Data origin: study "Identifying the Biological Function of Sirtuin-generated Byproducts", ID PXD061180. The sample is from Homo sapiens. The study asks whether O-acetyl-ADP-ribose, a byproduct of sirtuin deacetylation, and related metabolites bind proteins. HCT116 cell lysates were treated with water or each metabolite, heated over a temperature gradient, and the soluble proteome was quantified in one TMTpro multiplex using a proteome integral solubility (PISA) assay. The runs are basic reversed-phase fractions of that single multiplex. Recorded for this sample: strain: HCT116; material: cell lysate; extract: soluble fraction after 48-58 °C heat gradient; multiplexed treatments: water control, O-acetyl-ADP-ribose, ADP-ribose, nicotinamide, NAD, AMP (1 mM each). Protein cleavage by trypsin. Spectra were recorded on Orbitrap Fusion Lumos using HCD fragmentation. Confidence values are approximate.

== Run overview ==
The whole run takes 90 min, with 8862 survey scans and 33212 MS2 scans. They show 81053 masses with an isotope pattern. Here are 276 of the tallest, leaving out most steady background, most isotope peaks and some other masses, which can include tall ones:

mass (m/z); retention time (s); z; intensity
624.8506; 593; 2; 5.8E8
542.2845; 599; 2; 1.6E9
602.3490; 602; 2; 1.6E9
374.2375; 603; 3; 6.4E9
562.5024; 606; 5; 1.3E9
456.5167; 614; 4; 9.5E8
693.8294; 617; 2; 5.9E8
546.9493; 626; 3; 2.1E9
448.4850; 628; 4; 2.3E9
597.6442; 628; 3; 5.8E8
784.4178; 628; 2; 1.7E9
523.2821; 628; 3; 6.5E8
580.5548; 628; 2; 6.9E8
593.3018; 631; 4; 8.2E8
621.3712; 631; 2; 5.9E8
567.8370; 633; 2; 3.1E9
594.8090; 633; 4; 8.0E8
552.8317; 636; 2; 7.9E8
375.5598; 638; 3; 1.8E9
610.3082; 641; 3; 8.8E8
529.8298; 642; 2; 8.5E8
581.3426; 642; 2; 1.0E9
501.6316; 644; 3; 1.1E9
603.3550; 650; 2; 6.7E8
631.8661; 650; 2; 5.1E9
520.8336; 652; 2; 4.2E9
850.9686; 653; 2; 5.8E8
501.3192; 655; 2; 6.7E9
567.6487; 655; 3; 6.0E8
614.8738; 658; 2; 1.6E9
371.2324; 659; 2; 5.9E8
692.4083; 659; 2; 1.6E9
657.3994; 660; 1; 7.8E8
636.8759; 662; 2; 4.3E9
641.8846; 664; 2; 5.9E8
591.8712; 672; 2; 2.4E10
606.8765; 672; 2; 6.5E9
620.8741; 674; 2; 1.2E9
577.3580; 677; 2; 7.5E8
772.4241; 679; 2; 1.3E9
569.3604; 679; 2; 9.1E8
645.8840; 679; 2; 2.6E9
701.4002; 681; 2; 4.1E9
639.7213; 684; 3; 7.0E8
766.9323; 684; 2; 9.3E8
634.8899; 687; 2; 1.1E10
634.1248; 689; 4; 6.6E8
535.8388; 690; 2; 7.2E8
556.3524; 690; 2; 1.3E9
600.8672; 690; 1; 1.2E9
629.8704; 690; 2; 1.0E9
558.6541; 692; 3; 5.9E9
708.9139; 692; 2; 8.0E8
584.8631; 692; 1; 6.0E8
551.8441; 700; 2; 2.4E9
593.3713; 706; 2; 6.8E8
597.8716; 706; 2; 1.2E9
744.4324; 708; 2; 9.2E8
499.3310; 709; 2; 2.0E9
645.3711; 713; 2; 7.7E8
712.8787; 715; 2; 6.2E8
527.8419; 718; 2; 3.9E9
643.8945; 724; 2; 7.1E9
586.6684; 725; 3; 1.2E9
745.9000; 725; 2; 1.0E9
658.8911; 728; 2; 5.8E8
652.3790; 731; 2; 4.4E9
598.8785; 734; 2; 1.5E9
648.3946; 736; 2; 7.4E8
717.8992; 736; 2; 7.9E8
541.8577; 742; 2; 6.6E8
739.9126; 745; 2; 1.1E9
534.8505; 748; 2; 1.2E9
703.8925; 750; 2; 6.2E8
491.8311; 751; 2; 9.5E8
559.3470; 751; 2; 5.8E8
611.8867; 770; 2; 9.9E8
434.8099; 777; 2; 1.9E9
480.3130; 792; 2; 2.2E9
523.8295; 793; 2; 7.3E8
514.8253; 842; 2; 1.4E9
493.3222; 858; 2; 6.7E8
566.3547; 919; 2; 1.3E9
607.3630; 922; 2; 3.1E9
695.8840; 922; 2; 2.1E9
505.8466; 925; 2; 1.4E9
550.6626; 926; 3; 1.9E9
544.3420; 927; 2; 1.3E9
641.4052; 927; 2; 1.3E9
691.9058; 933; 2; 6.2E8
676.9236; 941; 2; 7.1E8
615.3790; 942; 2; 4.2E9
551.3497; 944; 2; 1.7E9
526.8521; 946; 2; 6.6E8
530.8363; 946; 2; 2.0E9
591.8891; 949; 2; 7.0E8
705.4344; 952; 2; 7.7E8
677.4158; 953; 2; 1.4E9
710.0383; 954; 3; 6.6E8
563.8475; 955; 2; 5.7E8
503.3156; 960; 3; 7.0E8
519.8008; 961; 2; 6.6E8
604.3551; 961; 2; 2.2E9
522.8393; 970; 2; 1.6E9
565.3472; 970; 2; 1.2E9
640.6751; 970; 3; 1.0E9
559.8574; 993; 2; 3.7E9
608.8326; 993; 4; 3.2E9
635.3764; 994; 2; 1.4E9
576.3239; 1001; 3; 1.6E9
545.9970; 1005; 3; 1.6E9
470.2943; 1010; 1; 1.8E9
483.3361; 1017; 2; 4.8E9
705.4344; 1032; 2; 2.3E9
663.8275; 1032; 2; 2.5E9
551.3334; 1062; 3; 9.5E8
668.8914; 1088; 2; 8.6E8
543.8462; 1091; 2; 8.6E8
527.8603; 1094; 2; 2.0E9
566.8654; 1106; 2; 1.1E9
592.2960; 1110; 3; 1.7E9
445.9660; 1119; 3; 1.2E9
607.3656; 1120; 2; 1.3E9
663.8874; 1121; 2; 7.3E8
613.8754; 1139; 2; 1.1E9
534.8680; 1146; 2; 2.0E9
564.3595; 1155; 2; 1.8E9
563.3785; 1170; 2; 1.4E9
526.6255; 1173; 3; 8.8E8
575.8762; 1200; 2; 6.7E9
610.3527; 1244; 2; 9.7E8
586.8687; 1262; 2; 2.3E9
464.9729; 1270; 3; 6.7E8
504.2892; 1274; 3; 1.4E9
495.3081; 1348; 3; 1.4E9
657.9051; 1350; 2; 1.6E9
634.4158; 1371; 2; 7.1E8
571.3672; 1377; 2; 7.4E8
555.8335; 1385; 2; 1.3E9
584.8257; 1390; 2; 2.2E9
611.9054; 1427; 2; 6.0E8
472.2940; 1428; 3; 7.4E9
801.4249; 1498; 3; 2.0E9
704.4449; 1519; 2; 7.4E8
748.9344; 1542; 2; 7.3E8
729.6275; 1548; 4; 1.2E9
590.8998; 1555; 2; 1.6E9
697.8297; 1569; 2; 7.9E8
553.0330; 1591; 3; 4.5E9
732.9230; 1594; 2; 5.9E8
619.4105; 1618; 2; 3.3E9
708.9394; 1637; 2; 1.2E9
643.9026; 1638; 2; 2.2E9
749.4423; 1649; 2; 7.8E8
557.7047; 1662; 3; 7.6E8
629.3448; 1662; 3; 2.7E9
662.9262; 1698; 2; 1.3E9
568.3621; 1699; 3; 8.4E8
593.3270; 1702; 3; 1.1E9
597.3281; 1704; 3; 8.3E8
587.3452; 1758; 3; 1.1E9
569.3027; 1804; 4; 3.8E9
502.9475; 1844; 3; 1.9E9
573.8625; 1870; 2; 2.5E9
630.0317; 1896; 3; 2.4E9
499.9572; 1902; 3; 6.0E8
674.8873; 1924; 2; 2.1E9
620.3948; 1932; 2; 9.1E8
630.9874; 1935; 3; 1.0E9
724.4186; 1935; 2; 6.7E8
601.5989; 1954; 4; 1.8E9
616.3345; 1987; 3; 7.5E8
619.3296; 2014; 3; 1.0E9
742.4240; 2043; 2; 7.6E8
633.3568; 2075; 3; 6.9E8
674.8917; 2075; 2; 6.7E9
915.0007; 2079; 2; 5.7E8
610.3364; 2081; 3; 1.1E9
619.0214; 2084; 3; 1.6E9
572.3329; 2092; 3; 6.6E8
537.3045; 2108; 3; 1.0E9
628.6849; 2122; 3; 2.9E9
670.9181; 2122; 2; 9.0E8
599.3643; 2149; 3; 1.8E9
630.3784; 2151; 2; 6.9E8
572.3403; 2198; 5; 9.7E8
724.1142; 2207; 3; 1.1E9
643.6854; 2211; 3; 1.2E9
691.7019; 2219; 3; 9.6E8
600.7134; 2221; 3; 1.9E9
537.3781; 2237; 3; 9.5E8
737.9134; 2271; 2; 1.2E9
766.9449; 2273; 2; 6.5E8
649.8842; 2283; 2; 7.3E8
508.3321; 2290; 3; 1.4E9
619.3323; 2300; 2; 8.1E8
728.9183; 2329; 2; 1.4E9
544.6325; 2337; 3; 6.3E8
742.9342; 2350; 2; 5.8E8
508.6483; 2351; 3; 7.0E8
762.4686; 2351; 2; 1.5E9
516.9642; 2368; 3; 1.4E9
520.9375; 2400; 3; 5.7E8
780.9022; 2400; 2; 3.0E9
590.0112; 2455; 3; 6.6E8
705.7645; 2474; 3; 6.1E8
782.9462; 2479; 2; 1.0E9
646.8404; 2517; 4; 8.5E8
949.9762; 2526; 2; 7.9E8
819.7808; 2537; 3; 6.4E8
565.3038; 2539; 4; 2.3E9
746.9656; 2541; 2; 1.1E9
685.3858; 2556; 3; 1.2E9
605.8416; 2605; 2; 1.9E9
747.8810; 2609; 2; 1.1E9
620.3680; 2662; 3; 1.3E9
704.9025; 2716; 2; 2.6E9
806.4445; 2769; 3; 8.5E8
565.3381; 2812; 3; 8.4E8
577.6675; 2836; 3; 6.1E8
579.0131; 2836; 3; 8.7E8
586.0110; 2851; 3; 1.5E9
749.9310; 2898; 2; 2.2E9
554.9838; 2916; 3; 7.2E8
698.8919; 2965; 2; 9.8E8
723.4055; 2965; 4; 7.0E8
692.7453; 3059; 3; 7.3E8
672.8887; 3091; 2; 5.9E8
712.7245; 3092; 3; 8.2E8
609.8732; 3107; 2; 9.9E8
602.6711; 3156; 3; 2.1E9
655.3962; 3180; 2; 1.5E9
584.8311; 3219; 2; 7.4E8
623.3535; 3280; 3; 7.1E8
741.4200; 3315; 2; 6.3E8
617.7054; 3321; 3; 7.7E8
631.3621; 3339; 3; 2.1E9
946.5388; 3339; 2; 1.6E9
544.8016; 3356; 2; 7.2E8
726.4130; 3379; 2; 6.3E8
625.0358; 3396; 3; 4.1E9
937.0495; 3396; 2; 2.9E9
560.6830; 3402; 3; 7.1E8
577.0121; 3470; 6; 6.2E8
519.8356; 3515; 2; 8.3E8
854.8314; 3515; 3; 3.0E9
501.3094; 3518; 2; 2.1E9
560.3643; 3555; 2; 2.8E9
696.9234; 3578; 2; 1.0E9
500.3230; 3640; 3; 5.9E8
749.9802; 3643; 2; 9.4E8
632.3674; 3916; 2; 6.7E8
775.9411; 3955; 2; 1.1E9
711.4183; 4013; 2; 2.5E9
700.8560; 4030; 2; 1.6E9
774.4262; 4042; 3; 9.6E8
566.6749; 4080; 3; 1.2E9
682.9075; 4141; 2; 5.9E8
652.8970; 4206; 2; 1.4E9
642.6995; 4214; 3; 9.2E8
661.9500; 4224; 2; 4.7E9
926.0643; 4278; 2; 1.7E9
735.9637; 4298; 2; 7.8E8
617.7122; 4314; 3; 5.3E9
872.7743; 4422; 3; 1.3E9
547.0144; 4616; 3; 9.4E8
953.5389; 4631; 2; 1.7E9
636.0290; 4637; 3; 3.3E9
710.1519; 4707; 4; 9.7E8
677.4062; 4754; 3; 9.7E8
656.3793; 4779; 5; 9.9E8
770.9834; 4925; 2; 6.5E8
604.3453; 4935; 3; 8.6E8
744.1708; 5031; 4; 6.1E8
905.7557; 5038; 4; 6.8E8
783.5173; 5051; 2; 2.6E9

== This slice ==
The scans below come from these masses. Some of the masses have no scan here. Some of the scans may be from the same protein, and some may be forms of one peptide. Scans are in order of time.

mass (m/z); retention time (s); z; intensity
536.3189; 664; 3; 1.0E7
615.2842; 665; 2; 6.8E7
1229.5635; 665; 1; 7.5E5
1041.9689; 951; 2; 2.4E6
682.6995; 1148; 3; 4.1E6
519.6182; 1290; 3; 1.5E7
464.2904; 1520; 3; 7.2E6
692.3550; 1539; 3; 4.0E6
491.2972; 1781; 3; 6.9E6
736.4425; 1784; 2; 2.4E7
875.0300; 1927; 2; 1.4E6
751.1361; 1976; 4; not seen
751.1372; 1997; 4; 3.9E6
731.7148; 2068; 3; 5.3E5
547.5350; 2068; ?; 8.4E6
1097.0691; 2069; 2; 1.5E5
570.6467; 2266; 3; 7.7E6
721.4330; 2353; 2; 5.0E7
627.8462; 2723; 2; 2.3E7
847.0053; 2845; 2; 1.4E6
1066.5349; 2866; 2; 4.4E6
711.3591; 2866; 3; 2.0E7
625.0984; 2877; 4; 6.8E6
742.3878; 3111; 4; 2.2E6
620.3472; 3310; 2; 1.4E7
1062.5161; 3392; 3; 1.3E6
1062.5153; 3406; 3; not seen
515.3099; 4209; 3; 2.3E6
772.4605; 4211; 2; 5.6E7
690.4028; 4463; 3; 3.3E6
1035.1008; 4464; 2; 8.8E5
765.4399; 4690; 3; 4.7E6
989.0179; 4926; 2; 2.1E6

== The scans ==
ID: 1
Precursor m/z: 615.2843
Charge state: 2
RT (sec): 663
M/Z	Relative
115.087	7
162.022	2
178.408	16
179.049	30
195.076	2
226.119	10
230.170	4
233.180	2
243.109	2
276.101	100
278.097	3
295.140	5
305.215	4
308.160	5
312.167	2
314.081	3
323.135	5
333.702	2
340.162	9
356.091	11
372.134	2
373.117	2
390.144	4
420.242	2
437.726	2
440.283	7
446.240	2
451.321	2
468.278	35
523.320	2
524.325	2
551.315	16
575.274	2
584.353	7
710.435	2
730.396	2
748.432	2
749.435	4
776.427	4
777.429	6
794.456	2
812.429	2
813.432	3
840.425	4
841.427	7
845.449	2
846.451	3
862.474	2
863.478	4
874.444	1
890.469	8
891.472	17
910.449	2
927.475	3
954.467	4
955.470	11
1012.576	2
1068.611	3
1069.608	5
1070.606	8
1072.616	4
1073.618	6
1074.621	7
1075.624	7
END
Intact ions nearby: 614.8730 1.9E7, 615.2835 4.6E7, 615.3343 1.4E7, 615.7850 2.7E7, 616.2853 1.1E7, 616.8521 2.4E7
Ion assignments: 276.101 (y2), 468.278 (b1), 179.049 (y1), 551.315 (b2-CH4SO), 226.119 (internal-PQ), 340.162 (internal-PQN), 890.469 (b5-CH4SO), 440.283 (a1), 776.427 (b4-CH4SO), 840.425 (b4), 390.144 (y3), 305.215 (tag ion), 954.467 (b5), 373.117 (y3-NH3), 812.429 (a4), 372.134 (y3-H2O), 243.109 (internal-QN)
Interpretation: (tmtpro)-YM(ox)PQNPC(cam)
Match confidence: 95%
Protein: Histone-binding protein RBBP4 (RBBP4, Q09028)

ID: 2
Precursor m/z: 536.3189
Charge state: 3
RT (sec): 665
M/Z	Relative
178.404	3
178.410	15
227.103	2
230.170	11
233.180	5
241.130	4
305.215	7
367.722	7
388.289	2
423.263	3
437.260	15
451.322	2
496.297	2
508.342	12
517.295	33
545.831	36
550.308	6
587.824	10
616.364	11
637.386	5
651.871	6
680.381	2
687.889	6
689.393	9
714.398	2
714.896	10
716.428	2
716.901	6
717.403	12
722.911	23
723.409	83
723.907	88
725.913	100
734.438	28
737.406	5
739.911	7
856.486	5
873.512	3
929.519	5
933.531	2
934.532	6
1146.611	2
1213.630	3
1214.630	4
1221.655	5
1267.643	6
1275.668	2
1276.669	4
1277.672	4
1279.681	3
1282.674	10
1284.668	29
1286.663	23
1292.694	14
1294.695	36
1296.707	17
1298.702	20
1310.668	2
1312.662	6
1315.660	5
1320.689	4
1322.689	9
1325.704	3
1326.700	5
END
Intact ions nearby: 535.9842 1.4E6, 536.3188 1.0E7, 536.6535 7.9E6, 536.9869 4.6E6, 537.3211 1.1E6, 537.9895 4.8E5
Ion assignments: 545.831 (y7++), 517.295 (b2), 734.438 (y4), 437.260 (b5++), 508.342 (y2), 616.364 (b3), 367.722 (y4++), 305.215 (tag ion), 550.308 (b7++), 856.486 (b5-NH3), 637.386 (y3), 873.512 (b5), 451.322 (y1), 496.297 (y6++), 716.428 (y4-H2O)
Interpretation: (tmtpro)-PDVTRPEGK(tmtpro)
Match confidence: 99%
Protein: Histone-binding protein RBBP4 (RBBP4, Q09028)

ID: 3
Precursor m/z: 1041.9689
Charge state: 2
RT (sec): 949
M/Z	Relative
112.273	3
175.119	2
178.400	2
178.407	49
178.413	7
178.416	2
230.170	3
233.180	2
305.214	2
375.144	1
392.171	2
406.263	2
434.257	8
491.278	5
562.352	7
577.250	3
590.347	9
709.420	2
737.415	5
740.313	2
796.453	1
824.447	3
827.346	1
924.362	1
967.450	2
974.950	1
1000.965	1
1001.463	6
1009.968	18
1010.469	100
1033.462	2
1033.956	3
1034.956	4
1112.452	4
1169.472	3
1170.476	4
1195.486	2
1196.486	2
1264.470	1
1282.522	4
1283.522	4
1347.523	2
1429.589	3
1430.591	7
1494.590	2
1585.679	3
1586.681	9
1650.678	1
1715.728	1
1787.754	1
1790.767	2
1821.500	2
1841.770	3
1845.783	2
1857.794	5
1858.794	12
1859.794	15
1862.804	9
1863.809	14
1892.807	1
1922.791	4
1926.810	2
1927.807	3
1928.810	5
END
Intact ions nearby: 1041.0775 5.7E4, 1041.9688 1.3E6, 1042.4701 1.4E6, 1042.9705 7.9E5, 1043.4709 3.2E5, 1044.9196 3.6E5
Ion assignments: 1009.968 (parent-CH4SO++), 590.347 (b3), 434.257 (b1), 562.352 (a3), 737.415 (b4), 491.278 (b2), 1283.522 (y12-CH4SO 13C), 1112.452 (y10), 1282.522 (y12-CH4SO), 1585.679 (y15-CH4SO), 1429.589 (y13-CH4SO), 824.447 (b5), 577.250 (y5), 1033.956 (parent-NH3++ 13C), 392.171 (y3), 709.420 (a4), 175.119 (y1), 740.313 (y6), 1196.486 (y11-CH4SO 13C), 406.263 (a1), 1033.462 (parent-NH3++), 1195.486 (y11-CH4SO), 305.214 (tag ion), 827.346 (y7), 924.362 (y8-NH3), 796.453 (a5), 375.144 (y3-NH3)
Interpretation: (tmtpro)-EGVFSM(ox)GNNSYGQC(cam)GR
Match confidence: 90%
Protein: RCC1-like G exchanging factor-like protein (RCC1L, Q96I51)

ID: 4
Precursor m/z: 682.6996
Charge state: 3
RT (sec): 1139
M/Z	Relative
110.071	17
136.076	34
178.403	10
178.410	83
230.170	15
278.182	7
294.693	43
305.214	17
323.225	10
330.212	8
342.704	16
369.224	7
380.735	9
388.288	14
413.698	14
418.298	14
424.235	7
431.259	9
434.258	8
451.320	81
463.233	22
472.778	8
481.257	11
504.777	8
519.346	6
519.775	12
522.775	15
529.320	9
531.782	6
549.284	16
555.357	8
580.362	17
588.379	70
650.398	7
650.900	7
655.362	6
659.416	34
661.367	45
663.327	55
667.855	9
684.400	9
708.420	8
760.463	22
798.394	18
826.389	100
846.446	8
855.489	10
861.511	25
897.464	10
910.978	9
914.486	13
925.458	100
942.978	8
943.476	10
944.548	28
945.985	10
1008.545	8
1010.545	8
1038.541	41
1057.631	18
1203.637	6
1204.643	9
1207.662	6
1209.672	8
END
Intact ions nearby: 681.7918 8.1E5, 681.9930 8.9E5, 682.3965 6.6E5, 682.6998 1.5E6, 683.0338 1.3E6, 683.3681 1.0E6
Ion assignments: 925.458 (b5), 826.389 (b4), 451.320 (y1), 588.379 (y2), 663.327 (b3), 661.367 (parent-CH4SO+++), 294.693 (y2++), 1038.541 (b6), 136.076 (imm(Y)), 659.416 (y3), 944.548 (y6-CH4SO), 861.511 (y5), 760.463 (y4), 1057.631 (y7-CH4SO), 798.394 (b11++), 110.071 (imm(H)), 305.214 (tag ion), 549.284 (b2), 897.464 (a5), 380.735 (y4++), 431.259 (y5++), 1010.545 (a6), 434.258 (b1), 330.212 (y3++), 504.777 (y6++), 1008.545 (y6), 472.778 (y6-CH4SO++)
Interpretation: (tmtpro)-EDNYVIM(ox)TTAHK(tmtpro)
Match confidence: 99%
Protein: Endoplasmic reticulum lectin 1 (ERLEC1, Q96DZ1)

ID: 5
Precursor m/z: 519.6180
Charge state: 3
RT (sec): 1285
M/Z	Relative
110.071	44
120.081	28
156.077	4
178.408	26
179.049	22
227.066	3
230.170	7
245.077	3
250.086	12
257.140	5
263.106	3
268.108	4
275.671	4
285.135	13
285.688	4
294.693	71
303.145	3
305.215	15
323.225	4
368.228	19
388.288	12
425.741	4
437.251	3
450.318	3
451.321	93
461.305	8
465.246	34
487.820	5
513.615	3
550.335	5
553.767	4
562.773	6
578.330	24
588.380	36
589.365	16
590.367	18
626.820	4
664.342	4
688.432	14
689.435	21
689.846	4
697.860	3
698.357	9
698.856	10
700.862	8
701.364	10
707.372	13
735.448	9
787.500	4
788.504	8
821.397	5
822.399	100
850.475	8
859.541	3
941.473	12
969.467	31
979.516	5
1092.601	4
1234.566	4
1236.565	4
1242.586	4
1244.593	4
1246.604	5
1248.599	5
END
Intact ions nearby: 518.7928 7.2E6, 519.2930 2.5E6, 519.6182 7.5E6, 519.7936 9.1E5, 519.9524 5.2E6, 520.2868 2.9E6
Ion assignments: 822.399 (b4), 451.321 (y1), 294.693 (y2++), 110.071 (imm(H)), 588.380 (y2), 465.246 (b1), 969.467 (b5), 120.081 (imm(F)), 578.330 (b2), 368.228 (y3++), 305.215 (tag ion), 285.135 (internal-FH), 707.372 (b3), 941.473 (a5), 735.448 (y3), 850.475 (y4), 257.140 (internal-FH-CO), 979.516 (y5), 550.335 (a2), 1092.601 (y6), 425.741 (y4++), 553.767 (b6++), 437.251 (a1), 227.066 (internal-ED-H2O), 513.615 (parent-H2O+++), 245.077 (internal-ED)
Interpretation: (tmtpro)-C(cam)IEDFHK(tmtpro)
Match confidence: 99%
Protein: Lipoma-preferred partner (LPP, Q93052)

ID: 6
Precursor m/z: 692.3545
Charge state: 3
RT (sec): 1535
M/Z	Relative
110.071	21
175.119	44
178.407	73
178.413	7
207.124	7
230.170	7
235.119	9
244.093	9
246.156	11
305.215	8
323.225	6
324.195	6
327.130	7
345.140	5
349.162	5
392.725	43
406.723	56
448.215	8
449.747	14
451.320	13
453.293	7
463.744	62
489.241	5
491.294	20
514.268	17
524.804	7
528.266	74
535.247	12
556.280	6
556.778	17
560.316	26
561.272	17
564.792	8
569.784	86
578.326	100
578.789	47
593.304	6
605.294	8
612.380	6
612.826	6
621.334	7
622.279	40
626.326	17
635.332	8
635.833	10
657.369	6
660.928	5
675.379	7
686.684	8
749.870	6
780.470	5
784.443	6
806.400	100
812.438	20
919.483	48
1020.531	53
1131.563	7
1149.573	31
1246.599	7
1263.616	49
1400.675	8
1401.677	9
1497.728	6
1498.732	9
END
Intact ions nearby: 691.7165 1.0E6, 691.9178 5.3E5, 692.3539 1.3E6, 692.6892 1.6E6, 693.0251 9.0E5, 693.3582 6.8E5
Ion assignments: 806.400 (y8), 578.326 (b2), 569.784 (b7-H2O++), 528.266 (b6++), 463.744 (b5++), 406.723 (b4++), 1020.531 (y10), 1263.616 (y12), 919.483 (y9), 578.789 (b7++), 175.119 (y1), 622.279 (y6), 1149.573 (y11), 560.316 (b2-H2O), 110.071 (imm(H)), 491.294 (b1), 812.438 (b4), 626.326 (b8-H2O++), 535.247 (y5), 635.833 (b8++ 13C), 235.119 (internal-PH), 1401.677 (y13 13C), 1498.732 (y14 13C), 244.093 (internal-NE), 686.684 (parent-NH3+++), 448.215 (y4), 635.332 (b8++), 305.215 (tag ion), 1400.675 (y13), 207.124 (internal-PH-CO), 1131.563 (y11-H2O), 327.130 (internal-NET-H2O), 1246.599 (y12-NH3), 675.379 (b3), 1497.728 (y14), 657.369 (b3-H2O), 784.443 (a4), 349.162 (internal-PHN), 345.140 (internal-NET)
Interpretation: (tmtpro)-WSPHNETILASSGTDR
Match confidence: 99%
Protein: Histone-binding protein RBBP4 (RBBP4, Q09028) (or a close relative)

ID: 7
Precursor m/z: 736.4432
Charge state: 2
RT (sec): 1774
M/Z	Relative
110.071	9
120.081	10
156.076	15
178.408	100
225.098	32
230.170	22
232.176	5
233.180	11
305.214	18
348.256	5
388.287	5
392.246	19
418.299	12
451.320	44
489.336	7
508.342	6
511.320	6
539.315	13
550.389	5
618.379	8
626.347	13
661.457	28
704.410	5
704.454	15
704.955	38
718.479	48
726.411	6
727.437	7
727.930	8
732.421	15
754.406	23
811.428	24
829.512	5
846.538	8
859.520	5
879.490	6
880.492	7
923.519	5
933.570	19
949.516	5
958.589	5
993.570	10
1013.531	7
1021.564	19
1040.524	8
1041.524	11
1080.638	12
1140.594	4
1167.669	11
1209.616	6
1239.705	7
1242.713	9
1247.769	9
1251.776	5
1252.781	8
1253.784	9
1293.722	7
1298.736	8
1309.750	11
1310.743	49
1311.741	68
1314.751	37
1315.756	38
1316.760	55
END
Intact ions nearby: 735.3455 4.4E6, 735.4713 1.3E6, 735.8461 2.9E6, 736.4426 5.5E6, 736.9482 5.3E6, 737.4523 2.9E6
Ion assignments: 718.479 (y4), 451.320 (y1), 661.457 (y3), 811.428 (b5), 754.406 (b4), 933.570 (y6), 392.246 (b1), 1021.564 (b7), 305.214 (tag ion), 539.315 (b2), 626.347 (b3), 1080.638 (y7), 993.570 (a7), 120.081 (imm(F)), 727.930 (parent-NH3++), 846.538 (y5), 727.437 (parent-H2O++), 726.411 (a4), 511.320 (a2), 829.512 (y5-NH3)
Interpretation: (tmtpro)-SFSQGPLK(tmtpro)
Match confidence: 99%
Protein: C-terminal-binding protein 1 (CTBP1, Q13363)

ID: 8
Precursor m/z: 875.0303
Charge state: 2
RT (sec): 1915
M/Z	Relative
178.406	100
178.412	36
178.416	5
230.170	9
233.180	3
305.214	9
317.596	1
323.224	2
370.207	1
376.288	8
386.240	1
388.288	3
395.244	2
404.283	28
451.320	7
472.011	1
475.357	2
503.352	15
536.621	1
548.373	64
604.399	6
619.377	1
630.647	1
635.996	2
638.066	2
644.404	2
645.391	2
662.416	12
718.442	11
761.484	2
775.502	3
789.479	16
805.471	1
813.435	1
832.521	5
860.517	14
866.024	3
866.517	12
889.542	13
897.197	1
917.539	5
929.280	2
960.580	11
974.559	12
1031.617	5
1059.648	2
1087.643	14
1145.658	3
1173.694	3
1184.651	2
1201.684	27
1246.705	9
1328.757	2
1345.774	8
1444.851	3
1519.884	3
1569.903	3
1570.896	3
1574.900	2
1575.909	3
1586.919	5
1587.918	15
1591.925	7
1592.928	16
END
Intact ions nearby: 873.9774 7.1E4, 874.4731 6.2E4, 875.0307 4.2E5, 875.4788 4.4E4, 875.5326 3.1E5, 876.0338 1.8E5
Ion assignments: 548.373 (y2), 404.283 (b1), 1201.684 (b10), 789.479 (b5), 503.352 (b2), 1087.643 (b9), 860.517 (b6), 889.542 (y6), 974.559 (b8), 662.416 (y3), 866.517 (parent-NH3++), 960.580 (y7), 718.442 (b4), 305.214 (tag ion), 1246.705 (y10), 1345.774 (y11), 376.288 (a1), 451.320 (y1), 604.399 (b3), 1031.617 (y8), 917.539 (b7), 832.521 (y5), 1173.694 (a10), 1145.658 (y9), 866.024 (parent-H2O++), 775.502 (y4), 761.484 (a5), 1184.651 (b10-NH3), 1059.648 (a9), 645.391 (y3-NH3), 1328.757 (y11-NH3), 475.357 (a2), 644.404 (y3-H2O)
Interpretation: (tmtpro)-VVTNAAGGLNPK(tmtpro)
Match confidence: 99%
Protein: Purine nucleoside phosphorylase (PNP, P00491)

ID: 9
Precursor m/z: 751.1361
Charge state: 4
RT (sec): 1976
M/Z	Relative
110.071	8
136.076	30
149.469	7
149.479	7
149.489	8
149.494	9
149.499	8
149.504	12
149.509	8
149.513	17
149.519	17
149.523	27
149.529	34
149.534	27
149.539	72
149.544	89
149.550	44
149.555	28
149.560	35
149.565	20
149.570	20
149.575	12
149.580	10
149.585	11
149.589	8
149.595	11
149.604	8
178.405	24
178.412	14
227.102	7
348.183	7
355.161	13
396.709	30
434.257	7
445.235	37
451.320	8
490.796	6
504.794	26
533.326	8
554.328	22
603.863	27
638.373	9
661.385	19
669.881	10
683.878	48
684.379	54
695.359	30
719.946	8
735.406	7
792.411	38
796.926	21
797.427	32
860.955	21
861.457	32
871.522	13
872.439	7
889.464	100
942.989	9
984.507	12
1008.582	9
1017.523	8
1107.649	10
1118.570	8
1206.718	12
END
Ion assignments: 889.464 (y8), 684.379 (b9++ 13C), 683.878 (b9++), 792.411 (y7), 445.235 (y8++), 797.427 (b11++ 13C), 861.457 (b12++ 13C), 396.709 (y7++), 695.359 (y6), 136.076 (imm(Y)), 603.863 (b8++), 504.794 (b6++), 554.328 (b7++), 796.926 (b11++), 860.955 (b12++), 661.385 (b3), 871.522 (b5), 355.161 (internal-PEQ), 984.507 (b14-NH3++), 1206.718 (b8), 1107.649 (b7), 1008.582 (b6), 110.071 (imm(H)), 533.326 (b2), 1017.523 (y9), 1118.570 (y10), 227.102 (internal-PE), 348.183 (y6++), 872.439 (y8-NH3), 434.257 (b1)
Interpretation: (tmtpro)-EVQPLHVVC(cam)PEQYTQPPPAQSHR
Match confidence: 99%
Protein: Integrator complex subunit 9 (INTS9, Q9NV88)

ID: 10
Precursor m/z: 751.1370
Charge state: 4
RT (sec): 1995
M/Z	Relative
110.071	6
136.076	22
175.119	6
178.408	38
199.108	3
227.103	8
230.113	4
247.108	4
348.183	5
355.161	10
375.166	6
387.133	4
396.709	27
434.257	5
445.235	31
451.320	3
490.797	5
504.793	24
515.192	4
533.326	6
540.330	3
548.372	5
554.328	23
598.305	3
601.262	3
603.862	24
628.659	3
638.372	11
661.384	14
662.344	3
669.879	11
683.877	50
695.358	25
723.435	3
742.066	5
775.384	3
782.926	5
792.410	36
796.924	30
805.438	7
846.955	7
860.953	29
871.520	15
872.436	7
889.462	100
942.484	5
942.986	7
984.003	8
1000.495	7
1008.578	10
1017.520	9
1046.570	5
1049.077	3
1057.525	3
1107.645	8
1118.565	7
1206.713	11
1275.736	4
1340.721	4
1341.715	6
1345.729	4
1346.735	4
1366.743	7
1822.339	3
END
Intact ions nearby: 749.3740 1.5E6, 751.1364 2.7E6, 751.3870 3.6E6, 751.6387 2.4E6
Same precursor as scan 9 and at about the same time. The peaks in common include scan 9's y6, y6++, y7, y7++, y8, y8++, y9 and y10.
Ion assignments: 889.462 (y8), 683.877 (b9++), 792.410 (y7), 445.235 (y8++), 796.924 (b11++), 860.953 (b12++), 396.709 (y7++), 695.358 (y6), 504.793 (b6++), 603.862 (b8++), 554.328 (b7++), 136.076 (imm(Y)), 871.520 (b5), 661.384 (b3), 1206.713 (b8), 355.161 (internal-PEQ), 1008.578 (b6), 1017.520 (y9), 984.003 (b14-H2O++), 227.103 (internal-PE), 1107.645 (b7), 942.986 (b13++ 13C), 1118.565 (y10), 872.436 (y8-NH3), 1366.743 (b9), 1000.495 (y9-NH3), 533.326 (b2), 110.071 (imm(H)), 175.119 (y1), 348.183 (y6++), 942.484 (b13++), 434.257 (b1), 387.133 (internal-C(cam)PE), 230.113 (internal-TQ), 515.192 (internal-C(cam)PEQ), 199.108 (internal-PE-CO), 775.384 (y7-NH3), 598.305 (y5)
Interpretation: (tmtpro)-EVQPLHVVC(cam)PEQYTQPPPAQSHR
Match confidence: 99%
Protein: Integrator complex subunit 9 (INTS9, Q9NV88)

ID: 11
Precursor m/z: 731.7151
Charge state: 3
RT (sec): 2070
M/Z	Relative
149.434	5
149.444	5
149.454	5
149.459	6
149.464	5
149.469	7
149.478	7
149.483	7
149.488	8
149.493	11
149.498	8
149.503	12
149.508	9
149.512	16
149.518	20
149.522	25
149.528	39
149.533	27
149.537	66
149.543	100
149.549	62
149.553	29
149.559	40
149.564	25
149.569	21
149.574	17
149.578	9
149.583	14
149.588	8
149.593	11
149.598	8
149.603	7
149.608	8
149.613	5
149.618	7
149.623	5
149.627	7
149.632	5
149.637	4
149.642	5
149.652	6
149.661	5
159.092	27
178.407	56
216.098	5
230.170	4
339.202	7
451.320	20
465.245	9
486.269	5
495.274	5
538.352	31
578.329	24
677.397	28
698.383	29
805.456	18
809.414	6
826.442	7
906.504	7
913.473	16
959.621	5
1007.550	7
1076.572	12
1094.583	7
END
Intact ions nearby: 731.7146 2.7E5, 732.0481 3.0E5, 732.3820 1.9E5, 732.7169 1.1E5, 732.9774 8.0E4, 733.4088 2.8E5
Ion assignments: 538.352 (y2), 698.383 (y3), 677.397 (b3), 159.092 (imm(W)), 578.329 (b2), 451.320 (y1), 805.456 (b4), 913.473 (y5), 1076.572 (b7-H2O), 465.245 (b1), 826.442 (y4), 1007.550 (b6), 1094.583 (b7), 906.504 (b5), 809.414 (y4-NH3)
Interpretation: (tmtpro)-C(cam)IVQTTSWSQC(cam)SK(tmtpro)
Match confidence: 99%
Protein: CCN family member 1 (CCN1, O00622)

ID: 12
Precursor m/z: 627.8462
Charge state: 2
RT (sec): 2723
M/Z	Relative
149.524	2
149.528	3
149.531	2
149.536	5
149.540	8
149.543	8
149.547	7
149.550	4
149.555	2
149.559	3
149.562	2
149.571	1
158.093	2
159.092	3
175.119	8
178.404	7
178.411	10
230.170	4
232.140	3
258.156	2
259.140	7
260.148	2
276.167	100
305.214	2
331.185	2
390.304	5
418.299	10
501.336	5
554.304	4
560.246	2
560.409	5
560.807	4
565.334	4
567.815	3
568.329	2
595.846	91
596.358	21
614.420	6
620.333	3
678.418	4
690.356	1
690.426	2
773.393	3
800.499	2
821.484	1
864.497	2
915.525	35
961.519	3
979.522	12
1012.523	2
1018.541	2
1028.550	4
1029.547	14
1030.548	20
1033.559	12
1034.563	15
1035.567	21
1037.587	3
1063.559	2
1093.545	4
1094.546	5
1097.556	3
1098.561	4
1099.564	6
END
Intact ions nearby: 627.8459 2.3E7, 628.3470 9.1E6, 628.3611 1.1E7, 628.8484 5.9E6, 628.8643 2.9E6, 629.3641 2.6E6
Ion assignments: 276.167 (y2), 595.846 (parent-CH4SO++), 915.525 (b5-CH4SO), 979.522 (b5), 418.299 (b1), 175.119 (y1), 259.140 (y2-NH3), 614.420 (b3-CH4SO), 501.336 (b2-CH4SO), 390.304 (a1), 678.418 (b3), 565.334 (b2), 773.393 (y6-CH4SO), 159.092 (imm(W)), 961.519 (b5-H2O), 305.214 (tag ion), 800.499 (b4-CH4SO), 158.093 (y1-NH3), 560.246 (y4-NH3), 258.156 (y2-H2O), 864.497 (b4), 690.356 (y5)
Interpretation: (tmtpro)-LM(ox)IWDTR
Match confidence: 99%
Protein: Histone-binding protein RBBP4 (RBBP4, Q09028) (or a close relative)

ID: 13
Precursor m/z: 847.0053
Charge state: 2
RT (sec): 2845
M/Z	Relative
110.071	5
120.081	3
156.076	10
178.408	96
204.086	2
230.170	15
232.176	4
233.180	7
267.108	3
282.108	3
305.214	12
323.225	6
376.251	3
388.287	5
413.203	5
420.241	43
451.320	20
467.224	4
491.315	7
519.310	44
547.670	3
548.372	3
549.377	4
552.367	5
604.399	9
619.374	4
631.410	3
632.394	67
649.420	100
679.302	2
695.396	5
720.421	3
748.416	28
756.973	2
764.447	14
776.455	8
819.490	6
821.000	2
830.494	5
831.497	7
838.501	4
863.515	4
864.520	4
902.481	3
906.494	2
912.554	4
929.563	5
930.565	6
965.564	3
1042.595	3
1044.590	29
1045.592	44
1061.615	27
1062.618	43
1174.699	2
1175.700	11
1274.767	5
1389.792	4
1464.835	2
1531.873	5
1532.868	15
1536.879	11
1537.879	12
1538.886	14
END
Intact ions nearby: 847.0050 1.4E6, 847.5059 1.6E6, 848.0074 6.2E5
Ion assignments: 649.420 (y3), 632.394 (b3), 519.310 (b2), 420.241 (b1), 1044.590 (b7), 1061.615 (y7), 451.320 (y1), 764.447 (y4), 305.214 (tag ion), 604.399 (a3), 491.315 (a2), 830.494 (b5), 929.563 (b6), 552.367 (y2), 413.203 (internal-PTVD), 863.515 (y5), 631.410 (y3-H2O), 1174.699 (y8)
Interpretation: (tmtpro)-DVLPTVDPTK(tmtpro)
Match confidence: 99%
Protein: Protein FAM177A1 (FAM177A1, Q8N128)

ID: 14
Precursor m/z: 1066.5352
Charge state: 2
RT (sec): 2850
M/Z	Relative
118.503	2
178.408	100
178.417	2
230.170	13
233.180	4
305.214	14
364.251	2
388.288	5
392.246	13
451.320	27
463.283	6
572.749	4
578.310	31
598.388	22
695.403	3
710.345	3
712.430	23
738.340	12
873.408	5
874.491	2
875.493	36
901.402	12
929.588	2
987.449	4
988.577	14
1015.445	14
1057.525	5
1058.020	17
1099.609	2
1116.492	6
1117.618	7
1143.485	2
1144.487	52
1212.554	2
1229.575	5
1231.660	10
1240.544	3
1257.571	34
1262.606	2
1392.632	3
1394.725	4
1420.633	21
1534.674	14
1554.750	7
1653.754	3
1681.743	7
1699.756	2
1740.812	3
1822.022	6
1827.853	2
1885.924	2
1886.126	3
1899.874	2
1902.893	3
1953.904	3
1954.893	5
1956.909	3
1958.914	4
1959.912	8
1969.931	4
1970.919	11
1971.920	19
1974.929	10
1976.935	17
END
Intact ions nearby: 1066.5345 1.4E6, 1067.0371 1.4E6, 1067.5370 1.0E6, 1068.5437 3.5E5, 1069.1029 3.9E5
Ion assignments: 1144.487 (b7), 875.493 (y4), 1257.571 (b8), 578.310 (b3), 451.320 (y1), 712.430 (y3), 598.388 (y2), 1420.633 (b9), 1058.020 (parent-NH3++), 1015.445 (b6), 305.214 (tag ion), 1534.674 (b10), 988.577 (y5), 392.246 (b1), 738.340 (b4), 901.402 (b5), 1231.660 (y7), 1681.743 (b11), 1117.618 (y6), 1554.750 (y9), 463.283 (b2), 1116.492 (a7), 1229.575 (a8), 873.408 (a5), 1057.525 (parent-H2O++), 1394.725 (y8), 987.449 (a6), 710.345 (a4), 1740.812 (y11), 1392.632 (a9), 695.403 (y3-NH3), 1653.754 (a11), 1240.544 (b8-NH3), 364.251 (a1), 1099.609 (y6-H2O)
Interpretation: (tmtpro)-SADC(cam)YNEIYNFK(tmtpro)
Match confidence: 99%
Protein: Transmembrane protein 87A (TMEM87A, Q8NBN3)

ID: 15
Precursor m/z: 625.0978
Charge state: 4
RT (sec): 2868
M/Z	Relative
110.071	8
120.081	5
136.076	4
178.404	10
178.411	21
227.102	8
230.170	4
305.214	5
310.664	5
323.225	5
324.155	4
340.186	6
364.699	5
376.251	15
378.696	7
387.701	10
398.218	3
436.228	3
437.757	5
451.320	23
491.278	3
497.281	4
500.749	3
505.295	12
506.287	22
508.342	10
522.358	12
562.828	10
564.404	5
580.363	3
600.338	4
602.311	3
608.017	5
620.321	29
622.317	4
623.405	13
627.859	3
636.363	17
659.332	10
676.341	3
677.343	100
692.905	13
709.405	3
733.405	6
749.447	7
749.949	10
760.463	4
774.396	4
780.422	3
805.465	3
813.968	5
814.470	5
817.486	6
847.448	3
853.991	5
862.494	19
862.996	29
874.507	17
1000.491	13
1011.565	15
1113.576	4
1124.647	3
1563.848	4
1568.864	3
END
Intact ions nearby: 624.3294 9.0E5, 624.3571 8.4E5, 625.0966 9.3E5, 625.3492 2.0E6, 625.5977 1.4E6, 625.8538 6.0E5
Ion assignments: 677.343 (b4), 620.321 (b3), 862.996 (y13++ 13C), 451.320 (y1), 506.287 (y7++), 862.494 (y13++), 874.507 (y6), 636.363 (y9++), 376.251 (b1), 1011.565 (y7), 692.905 (y10++), 623.405 (y3), 1000.491 (b7), 505.295 (b2), 522.358 (y2), 749.949 (y11++ 13C), 562.828 (y8++), 227.102 (internal-PE), 110.071 (imm(H)), 749.447 (y11++), 340.186 (internal-PEL), 817.486 (y5), 814.470 (y12++ 13C), 437.757 (y6++), 813.968 (y12++), 120.081 (imm(F)), 305.214 (tag ion), 600.338 (internal-PELLF), 324.155 (internal-PPE), 760.463 (y4), 774.396 (b5), 497.281 (y7-H2O++), 1113.576 (b8), 1124.647 (y8), 602.311 (b3-H2O), 398.218 (internal-FIH)
Interpretation: (tmtpro)-AEDGPPELLFIHGGHTAK(tmtpro)
Match confidence: 99%
Protein: Histone-binding protein RBBP4 (RBBP4, Q09028) (or a close relative)

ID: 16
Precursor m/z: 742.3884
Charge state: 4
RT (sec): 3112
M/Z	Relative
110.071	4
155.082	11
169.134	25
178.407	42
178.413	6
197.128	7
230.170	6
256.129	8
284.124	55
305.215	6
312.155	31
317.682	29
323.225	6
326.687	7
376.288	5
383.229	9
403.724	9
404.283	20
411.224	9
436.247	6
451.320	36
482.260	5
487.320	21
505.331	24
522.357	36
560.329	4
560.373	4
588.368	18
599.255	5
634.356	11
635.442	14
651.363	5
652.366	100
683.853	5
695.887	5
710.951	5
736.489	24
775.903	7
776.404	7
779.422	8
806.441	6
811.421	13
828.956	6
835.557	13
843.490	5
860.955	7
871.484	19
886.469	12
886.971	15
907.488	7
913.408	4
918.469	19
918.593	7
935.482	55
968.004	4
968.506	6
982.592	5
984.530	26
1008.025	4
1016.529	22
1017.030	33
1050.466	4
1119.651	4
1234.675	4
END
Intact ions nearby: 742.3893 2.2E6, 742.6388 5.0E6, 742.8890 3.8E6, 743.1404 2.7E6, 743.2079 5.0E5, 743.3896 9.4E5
Ion assignments: 652.366 (b3), 284.124 (internal-PGE), 935.482 (b6), 451.320 (y1), 522.357 (y2), 1017.030 (y16++ 13C), 312.155 (internal-PVD), 984.530 (y16-CH4SO++), 169.134 (internal-PV-CO), 505.331 (b2), 736.489 (y4), 1016.529 (y16++), 487.320 (b2-H2O), 404.283 (b1), 871.484 (b6-CH4SO), 918.469 (y14++), 588.368 (b3-CH4SO), 886.971 (y14-CH4SO++ 13C), 635.442 (y3), 835.557 (y5), 811.421 (y12++), 886.469 (y14-CH4SO++), 155.082 (internal-PG), 634.356 (b3-H2O), 411.224 (internal-PVDV), 779.422 (y12-CH4SO++), 860.955 (y13++), 197.128 (internal-PV), 776.404 (y11++ 13C), 907.488 (a6), 918.593 (y6-CH4SO), 775.903 (y11++), 968.506 (y15++ 13C), 828.956 (y13-CH4SO++), 806.441 (b5), 305.215 (tag ion), 695.887 (y10++), 982.592 (y6), 482.260 (internal-PVDVA), 376.288 (a1), 1234.675 (y8), 560.329 (y7++), 110.071 (imm(H)), 968.004 (y15++), 1119.651 (y7), 1008.025 (y16-NH3++)
Interpretation: (tmtpro)-VTM(ox)PGEPVDVAC(cam)GVDHM(ox)VTLAK(tmtpro)
Match confidence: 99%
Protein: RCC1-like G exchanging factor-like protein (RCC1L, Q96I51)

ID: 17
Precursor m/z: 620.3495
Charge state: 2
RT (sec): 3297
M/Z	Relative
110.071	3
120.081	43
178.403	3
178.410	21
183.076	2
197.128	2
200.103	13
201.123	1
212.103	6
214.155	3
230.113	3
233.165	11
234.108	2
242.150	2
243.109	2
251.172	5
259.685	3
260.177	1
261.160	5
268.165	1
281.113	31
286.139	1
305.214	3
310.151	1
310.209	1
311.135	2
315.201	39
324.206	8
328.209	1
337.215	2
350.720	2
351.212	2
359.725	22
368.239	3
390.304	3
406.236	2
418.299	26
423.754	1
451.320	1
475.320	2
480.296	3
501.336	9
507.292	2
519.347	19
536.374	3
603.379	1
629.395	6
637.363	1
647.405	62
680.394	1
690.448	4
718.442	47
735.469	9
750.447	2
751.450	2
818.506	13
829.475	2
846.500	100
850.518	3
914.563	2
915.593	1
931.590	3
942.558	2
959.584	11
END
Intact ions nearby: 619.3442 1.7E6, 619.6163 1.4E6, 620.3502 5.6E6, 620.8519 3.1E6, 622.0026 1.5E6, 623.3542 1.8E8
Ion assignments: 846.500 (b5), 647.405 (b3), 718.442 (b4), 120.081 (imm(F)), 281.113 (y2), 418.299 (b1), 519.347 (b2), 818.506 (a5), 200.103 (internal-QA), 959.584 (b6), 233.165 (internal-IF-CO), 501.336 (b2-H2O), 212.103 (internal-TQ-H2O), 629.395 (b3-H2O), 261.160 (internal-IF), 690.448 (a4), 390.304 (a1), 214.155 (internal-QI-CO), 230.113 (internal-TQ), 305.214 (tag ion), 931.590 (a6), 829.475 (b5-NH3), 942.558 (b6-NH3), 242.150 (internal-QI)
Interpretation: (tmtpro)-LTQAQIFD
Match confidence: 99%
Protein: Purine nucleoside phosphorylase (PNP, P00491)

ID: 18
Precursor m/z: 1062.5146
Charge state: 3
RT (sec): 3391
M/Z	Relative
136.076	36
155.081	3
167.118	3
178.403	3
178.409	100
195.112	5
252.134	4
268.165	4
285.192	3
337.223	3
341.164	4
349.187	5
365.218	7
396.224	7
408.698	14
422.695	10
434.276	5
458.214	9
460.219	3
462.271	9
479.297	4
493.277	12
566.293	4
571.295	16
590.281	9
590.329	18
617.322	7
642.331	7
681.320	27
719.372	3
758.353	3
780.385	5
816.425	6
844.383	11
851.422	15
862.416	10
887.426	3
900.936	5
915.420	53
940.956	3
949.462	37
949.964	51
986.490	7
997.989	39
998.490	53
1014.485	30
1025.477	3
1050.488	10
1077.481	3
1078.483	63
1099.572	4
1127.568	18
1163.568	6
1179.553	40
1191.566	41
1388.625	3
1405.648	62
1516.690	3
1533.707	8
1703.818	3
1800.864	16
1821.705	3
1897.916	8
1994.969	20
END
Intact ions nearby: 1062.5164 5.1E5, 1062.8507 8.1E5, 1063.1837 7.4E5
Ion assignments: 1078.483 (b7), 1405.648 (y13), 915.420 (b6), 998.490 (y19++ 13C), 949.964 (y18++ 13C), 1191.566 (b8), 1179.553 (y11), 997.989 (y19++), 949.462 (y18++), 136.076 (imm(Y)), 1014.485 (b7-CH4SO), 681.320 (b4), 1994.969 (y19), 1127.568 (b8-CH4SO), 590.329 (internal-PPPGLQ), 1800.864 (y17), 571.295 (y5), 851.422 (b6-CH4SO), 493.277 (internal-PPGLQ), 844.383 (b5), 1050.488 (a7), 862.416 (y8), 462.271 (internal-PPPGL), 590.281 (y11++), 1897.916 (y18), 1533.707 (y14), 642.331 (y6), 365.218 (internal-PPGL), 396.224 (internal-PGLQ), 617.322 (b4-CH4SO), 1163.568 (a8), 780.385 (b5-CH4SO), 900.936 (y17++), 349.187 (internal-PPPG), 195.112 (internal-PP), 268.165 (internal-PGL), 566.293 (b3), 252.134 (internal-PPG), 887.426 (a6), 1516.690 (y14-NH3), 155.081 (internal-PG), 940.956 (y18-NH3++), 1025.477 (y9), 1703.818 (y16), 758.353 (y14-H2O++), 1388.625 (y13-NH3), 167.118 (internal-PP-CO)
Interpretation: (tmtpro)-GGM(ox)DYAYIPPPGLQPEPGYGYAPNQGR
Match confidence: 99%
Protein: Lipoma-preferred partner (LPP, Q93052)

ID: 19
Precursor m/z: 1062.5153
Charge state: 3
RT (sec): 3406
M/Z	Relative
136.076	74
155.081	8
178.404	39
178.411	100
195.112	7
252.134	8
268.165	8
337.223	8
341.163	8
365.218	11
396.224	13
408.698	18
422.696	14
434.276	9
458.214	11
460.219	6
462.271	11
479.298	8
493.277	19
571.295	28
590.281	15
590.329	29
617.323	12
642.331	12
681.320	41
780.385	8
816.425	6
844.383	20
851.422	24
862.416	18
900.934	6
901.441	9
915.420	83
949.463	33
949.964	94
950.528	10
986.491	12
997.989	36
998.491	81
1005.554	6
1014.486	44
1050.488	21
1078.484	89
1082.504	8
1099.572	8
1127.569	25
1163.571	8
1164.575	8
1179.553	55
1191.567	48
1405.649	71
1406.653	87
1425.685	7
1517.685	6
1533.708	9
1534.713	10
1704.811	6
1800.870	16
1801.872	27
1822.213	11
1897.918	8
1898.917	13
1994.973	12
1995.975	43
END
The same precursor as scan 18 and at about the same time. Recurring here: scan 18's y13, y14, y17, y17++, y18, y18++, y19 and y19++.
Ion assignments: 1078.484 (b7), 1406.653 (y13 13C), 915.420 (b6), 998.491 (y19++ 13C), 136.076 (imm(Y)), 1405.649 (y13), 1179.553 (y11), 1191.567 (b8), 1014.486 (b7-CH4SO), 681.320 (b4), 997.989 (y19++), 949.463 (y18++), 590.329 (internal-PPPGLQ), 571.295 (y5), 1801.872 (y17 13C), 1127.569 (b8-CH4SO), 851.422 (b6-CH4SO), 1050.488 (a7), 844.383 (b5), 493.277 (internal-PPGLQ), 862.416 (y8), 1800.870 (y17), 590.281 (y11++), 1898.917 (y18 13C), 396.224 (internal-PGLQ), 642.331 (y6), 617.323 (b4-CH4SO), 1994.973 (y19), 462.271 (internal-PPPGL), 365.218 (internal-PPGL), 1534.713 (y14 13C), 901.441 (y17++ 13C), 1533.708 (y14), 1897.918 (y18), 268.165 (internal-PGL), 780.385 (b5-CH4SO), 1164.575 (a8 13C), 155.081 (internal-PG), 1163.571 (a8), 1082.504 (y10), 252.134 (internal-PPG), 195.112 (internal-PP), 900.934 (y17++)
Interpretation: (tmtpro)-GGM(ox)DYAYIPPPGLQPEPGYGYAPNQGR
Match confidence: 99%
Protein: Lipoma-preferred partner (LPP, Q93052)

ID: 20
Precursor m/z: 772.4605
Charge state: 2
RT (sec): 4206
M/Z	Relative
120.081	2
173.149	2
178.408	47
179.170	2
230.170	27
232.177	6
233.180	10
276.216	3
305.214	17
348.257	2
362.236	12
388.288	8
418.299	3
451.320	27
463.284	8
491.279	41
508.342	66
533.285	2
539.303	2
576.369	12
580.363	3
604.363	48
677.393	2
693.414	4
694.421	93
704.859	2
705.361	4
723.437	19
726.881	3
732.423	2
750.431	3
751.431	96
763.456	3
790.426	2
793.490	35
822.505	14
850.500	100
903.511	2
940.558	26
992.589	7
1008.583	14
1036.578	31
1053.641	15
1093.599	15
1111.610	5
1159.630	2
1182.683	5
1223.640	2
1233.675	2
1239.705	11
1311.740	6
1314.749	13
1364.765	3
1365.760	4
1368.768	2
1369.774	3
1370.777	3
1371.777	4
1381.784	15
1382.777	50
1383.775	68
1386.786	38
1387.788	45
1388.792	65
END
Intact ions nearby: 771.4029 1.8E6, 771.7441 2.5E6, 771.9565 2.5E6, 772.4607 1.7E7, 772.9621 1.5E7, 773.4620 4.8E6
Ion assignments: 850.500 (b5), 751.431 (b4), 694.421 (y3), 508.342 (y2), 604.363 (b3), 491.279 (b2), 793.490 (y4), 1036.578 (b6), 451.320 (y1), 940.558 (y5), 723.437 (a4), 305.214 (tag ion), 1093.599 (b7), 1053.641 (y6), 822.505 (a5), 1008.583 (a6), 362.236 (b1), 576.369 (a3), 463.284 (a2), 1182.683 (y7), 763.456 (parent-H2O++), 677.393 (y3-NH3), 120.081 (imm(F))
Interpretation: (tmtpro)-GELFVWGK(tmtpro)
Match confidence: 99%
Protein: RCC1-like G exchanging factor-like protein (RCC1L, Q96I51)

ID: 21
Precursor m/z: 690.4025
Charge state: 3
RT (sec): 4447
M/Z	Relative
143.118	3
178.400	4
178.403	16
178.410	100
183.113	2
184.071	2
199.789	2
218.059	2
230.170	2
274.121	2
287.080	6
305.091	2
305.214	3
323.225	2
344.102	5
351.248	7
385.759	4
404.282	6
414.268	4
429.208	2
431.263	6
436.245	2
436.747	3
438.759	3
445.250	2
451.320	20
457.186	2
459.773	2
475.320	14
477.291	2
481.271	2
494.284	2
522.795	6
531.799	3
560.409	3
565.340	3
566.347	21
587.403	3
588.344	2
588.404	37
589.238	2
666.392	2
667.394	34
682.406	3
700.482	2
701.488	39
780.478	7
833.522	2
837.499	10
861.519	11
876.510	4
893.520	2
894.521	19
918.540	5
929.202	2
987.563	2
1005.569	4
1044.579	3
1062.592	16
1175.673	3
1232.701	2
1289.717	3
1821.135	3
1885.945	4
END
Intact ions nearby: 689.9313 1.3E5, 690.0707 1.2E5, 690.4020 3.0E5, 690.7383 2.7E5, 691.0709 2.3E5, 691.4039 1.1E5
Ion assignments: 701.488 (b4), 588.404 (b3), 667.394 (y3), 566.347 (y2), 451.320 (y1), 894.521 (y6), 1062.592 (b8), 475.320 (b2), 861.519 (b5), 837.499 (y5), 780.478 (y4), 287.080 (internal-C(cam)GS-H2O), 404.282 (b1), 918.540 (b6), 1005.569 (b7), 876.510 (y6-H2O), 1044.579 (b8-H2O), 305.214 (tag ion), 438.759 (y6-H2O++), 1289.717 (b11), 560.409 (a3), 1175.673 (b9), 305.091 (internal-C(cam)GS), 218.059 (internal-C(cam)G), 833.522 (a5), 987.563 (b7-H2O), 1232.701 (b10), 274.121 (internal-IC(cam))
Interpretation: (tmtpro)-VAIIC(cam)GSGLGGLTDK(tmtpro)
Match confidence: 99%
Protein: Purine nucleoside phosphorylase (PNP, P00491)

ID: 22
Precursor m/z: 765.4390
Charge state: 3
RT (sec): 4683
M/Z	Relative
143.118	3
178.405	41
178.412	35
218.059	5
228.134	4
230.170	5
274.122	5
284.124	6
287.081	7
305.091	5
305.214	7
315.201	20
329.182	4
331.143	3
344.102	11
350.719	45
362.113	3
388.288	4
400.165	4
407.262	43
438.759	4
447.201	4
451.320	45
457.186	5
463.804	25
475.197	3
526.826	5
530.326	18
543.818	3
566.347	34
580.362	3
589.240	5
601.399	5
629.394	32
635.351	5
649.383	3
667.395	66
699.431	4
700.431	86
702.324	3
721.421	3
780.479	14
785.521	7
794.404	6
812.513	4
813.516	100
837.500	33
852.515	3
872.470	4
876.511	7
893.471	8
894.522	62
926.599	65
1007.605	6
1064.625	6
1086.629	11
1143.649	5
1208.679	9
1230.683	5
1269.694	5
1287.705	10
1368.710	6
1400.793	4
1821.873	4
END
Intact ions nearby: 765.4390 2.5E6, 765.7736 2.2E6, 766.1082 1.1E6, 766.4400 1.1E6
Against scan 21, this peptide measures about 225.11 Da heavier. Recurring here: scan 21's y1, y2, y3, y4, y5 and y6. Shifted by that mass: that scan's b1 to 629.394 (b3 here), b2 to 700.431 (b4 here), b3 to 813.516 (b5 here), b4 to 926.599 (b6 here), b5 to 1086.629 (b7 here).
Ion assignments: 813.516 (b5), 700.431 (b4), 667.395 (y3), 926.599 (b6), 894.522 (y6), 451.320 (y1), 566.347 (y2), 837.500 (y5), 629.394 (b3), 530.326 (b2), 780.479 (y4), 1086.629 (b7), 1287.705 (b10), 1208.679 (y10), 876.511 (y6-H2O), 305.214 (tag ion), 785.521 (a5), 287.081 (internal-C(cam)GS-H2O), 1064.625 (y8), 1368.710 (y11), 1007.605 (y7), 274.122 (internal-IC(cam)), 218.059 (internal-C(cam)G), 1269.694 (b10-H2O), 1230.683 (b9), 305.091 (internal-C(cam)GS), 601.399 (a3), 1143.649 (b8), 228.134 (internal-QV), 438.759 (y6-H2O++), 329.182 (internal-GGLT), 1400.793 (b11), 362.113 (internal-C(cam)GSG), 331.143 (internal-IC(cam)G), 649.383 (y3-H2O)
Interpretation: (tmtpro)-PQVAIIC(cam)GSGLGGLTDK(tmtpro)
Match confidence: 99%
Protein: Purine nucleoside phosphorylase (PNP, P00491)

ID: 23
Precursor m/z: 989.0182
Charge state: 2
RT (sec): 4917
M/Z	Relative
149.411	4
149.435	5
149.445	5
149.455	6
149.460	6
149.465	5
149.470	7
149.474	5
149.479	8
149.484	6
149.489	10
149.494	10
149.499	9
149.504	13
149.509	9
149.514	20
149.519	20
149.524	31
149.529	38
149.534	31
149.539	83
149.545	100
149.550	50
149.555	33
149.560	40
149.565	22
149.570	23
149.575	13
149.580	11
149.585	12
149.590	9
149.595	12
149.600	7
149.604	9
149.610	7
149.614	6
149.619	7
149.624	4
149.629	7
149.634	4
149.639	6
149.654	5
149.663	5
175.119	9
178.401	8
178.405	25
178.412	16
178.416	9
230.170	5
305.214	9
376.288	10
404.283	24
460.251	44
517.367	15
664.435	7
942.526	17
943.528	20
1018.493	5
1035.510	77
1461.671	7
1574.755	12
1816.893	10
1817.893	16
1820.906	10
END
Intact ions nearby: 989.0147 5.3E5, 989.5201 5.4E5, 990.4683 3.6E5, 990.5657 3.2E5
Ion assignments: 1035.510 (y9), 460.251 (y4), 404.283 (b1), 943.528 (b5 13C), 942.526 (b5), 517.367 (b2), 376.288 (a1), 175.119 (y1), 305.214 (tag ion), 664.435 (b3), 1018.493 (y9-NH3)
Interpretation: (tmtpro)-VLFYDPYLSDGVER
Match confidence: 80%
Protein: C-terminal-binding protein 1 (CTBP1, Q13363), if the peptide is right

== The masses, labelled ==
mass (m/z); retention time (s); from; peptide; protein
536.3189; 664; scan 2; (tmtpro)-PDVTRPEGK(tmtpro); RBBP4
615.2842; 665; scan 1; (tmtpro)-YM(ox)PQNPC(cam); RBBP4
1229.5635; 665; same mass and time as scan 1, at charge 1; (tmtpro)-YM(ox)PQNPC(cam); RBBP4
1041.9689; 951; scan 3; (tmtpro)-EGVFSM(ox)GNNSYGQC(cam)GR; RCC1L
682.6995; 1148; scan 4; (tmtpro)-EDNYVIM(ox)TTAHK(tmtpro); ERLEC1
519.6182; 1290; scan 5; (tmtpro)-C(cam)IEDFHK(tmtpro); LPP
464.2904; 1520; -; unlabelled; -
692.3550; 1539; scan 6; (tmtpro)-WSPHNETILASSGTDR; RBBP4 (or a close relative)
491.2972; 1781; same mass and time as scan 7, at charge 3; (tmtpro)-SFSQGPLK(tmtpro); CTBP1
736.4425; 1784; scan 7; (tmtpro)-SFSQGPLK(tmtpro); CTBP1
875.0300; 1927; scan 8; (tmtpro)-VVTNAAGGLNPK(tmtpro); PNP
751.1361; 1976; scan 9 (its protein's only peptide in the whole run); (tmtpro)-EVQPLHVVC(cam)PEQYTQPPPAQSHR; INTS9 (rests on one peptide)
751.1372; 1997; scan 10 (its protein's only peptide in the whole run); (tmtpro)-EVQPLHVVC(cam)PEQYTQPPPAQSHR; INTS9 (rests on one peptide)
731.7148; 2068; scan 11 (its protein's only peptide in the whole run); (tmtpro)-C(cam)IVQTTSWSQC(cam)SK(tmtpro); CCN1 (rests on one peptide)
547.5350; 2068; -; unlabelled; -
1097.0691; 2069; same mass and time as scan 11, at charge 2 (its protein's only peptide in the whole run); (tmtpro)-C(cam)IVQTTSWSQC(cam)SK(tmtpro); CCN1 (rests on one peptide)
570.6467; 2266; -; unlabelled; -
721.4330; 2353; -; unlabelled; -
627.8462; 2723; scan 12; (tmtpro)-LM(ox)IWDTR; RBBP4 (or a close relative)
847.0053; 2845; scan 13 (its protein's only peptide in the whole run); (tmtpro)-DVLPTVDPTK(tmtpro); FAM177A1 (rests on one peptide)
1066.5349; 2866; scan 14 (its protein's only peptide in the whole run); (tmtpro)-SADC(cam)YNEIYNFK(tmtpro); TMEM87A (rests on one peptide)
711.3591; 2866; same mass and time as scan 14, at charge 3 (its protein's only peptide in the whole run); (tmtpro)-SADC(cam)YNEIYNFK(tmtpro); TMEM87A (rests on one peptide)
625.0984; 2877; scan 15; (tmtpro)-AEDGPPELLFIHGGHTAK(tmtpro); RBBP4 (or a close relative)
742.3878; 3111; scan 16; (tmtpro)-VTM(ox)PGEPVDVAC(cam)GVDHM(ox)VTLAK(tmtpro); RCC1L
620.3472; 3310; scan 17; (tmtpro)-LTQAQIFD; PNP
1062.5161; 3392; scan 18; (tmtpro)-GGM(ox)DYAYIPPPGLQPEPGYGYAPNQGR; LPP
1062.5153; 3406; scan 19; (tmtpro)-GGM(ox)DYAYIPPPGLQPEPGYGYAPNQGR; LPP
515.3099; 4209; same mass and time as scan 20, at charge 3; (tmtpro)-GELFVWGK(tmtpro); RCC1L
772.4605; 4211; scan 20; (tmtpro)-GELFVWGK(tmtpro); RCC1L
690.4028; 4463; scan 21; (tmtpro)-VAIIC(cam)GSGLGGLTDK(tmtpro); PNP
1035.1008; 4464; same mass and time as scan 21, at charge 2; (tmtpro)-VAIIC(cam)GSGLGGLTDK(tmtpro); PNP
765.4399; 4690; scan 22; (tmtpro)-PQVAIIC(cam)GSGLGGLTDK(tmtpro); PNP
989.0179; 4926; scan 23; (tmtpro)-VLFYDPYLSDGVER (uncertain); CTBP1, if the peptide is right

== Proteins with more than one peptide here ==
- Scans 1, 2, 6, 12 and 15: 5 peptides of Histone-binding protein RBBP4 (RBBP4, Q09028). These scans cover residues 51-59, 132-138, 252-258, 325-340 and 359-376 of its 425 residues. 3 of the peptides could also come from a close relative.
- Scans 3, 16 and 20: 3 peptides of RCC1-like G exchanging factor-like protein (RCC1L, Q96I51). These scans cover residues 193-208, 413-420 and 440-461 of its 464 residues.
- Scans 5, 18 and 19: 2 peptides of Lipoma-preferred partner (LPP, Q93052). These scans cover residues 269-295 and 524-530 of its 612 residues.
- Scans 8, 17, 21 and 22: 4 peptides of Purine nucleoside phosphorylase (PNP, P00491). These scans cover residues 25-49 and 112-123 of its 289 residues.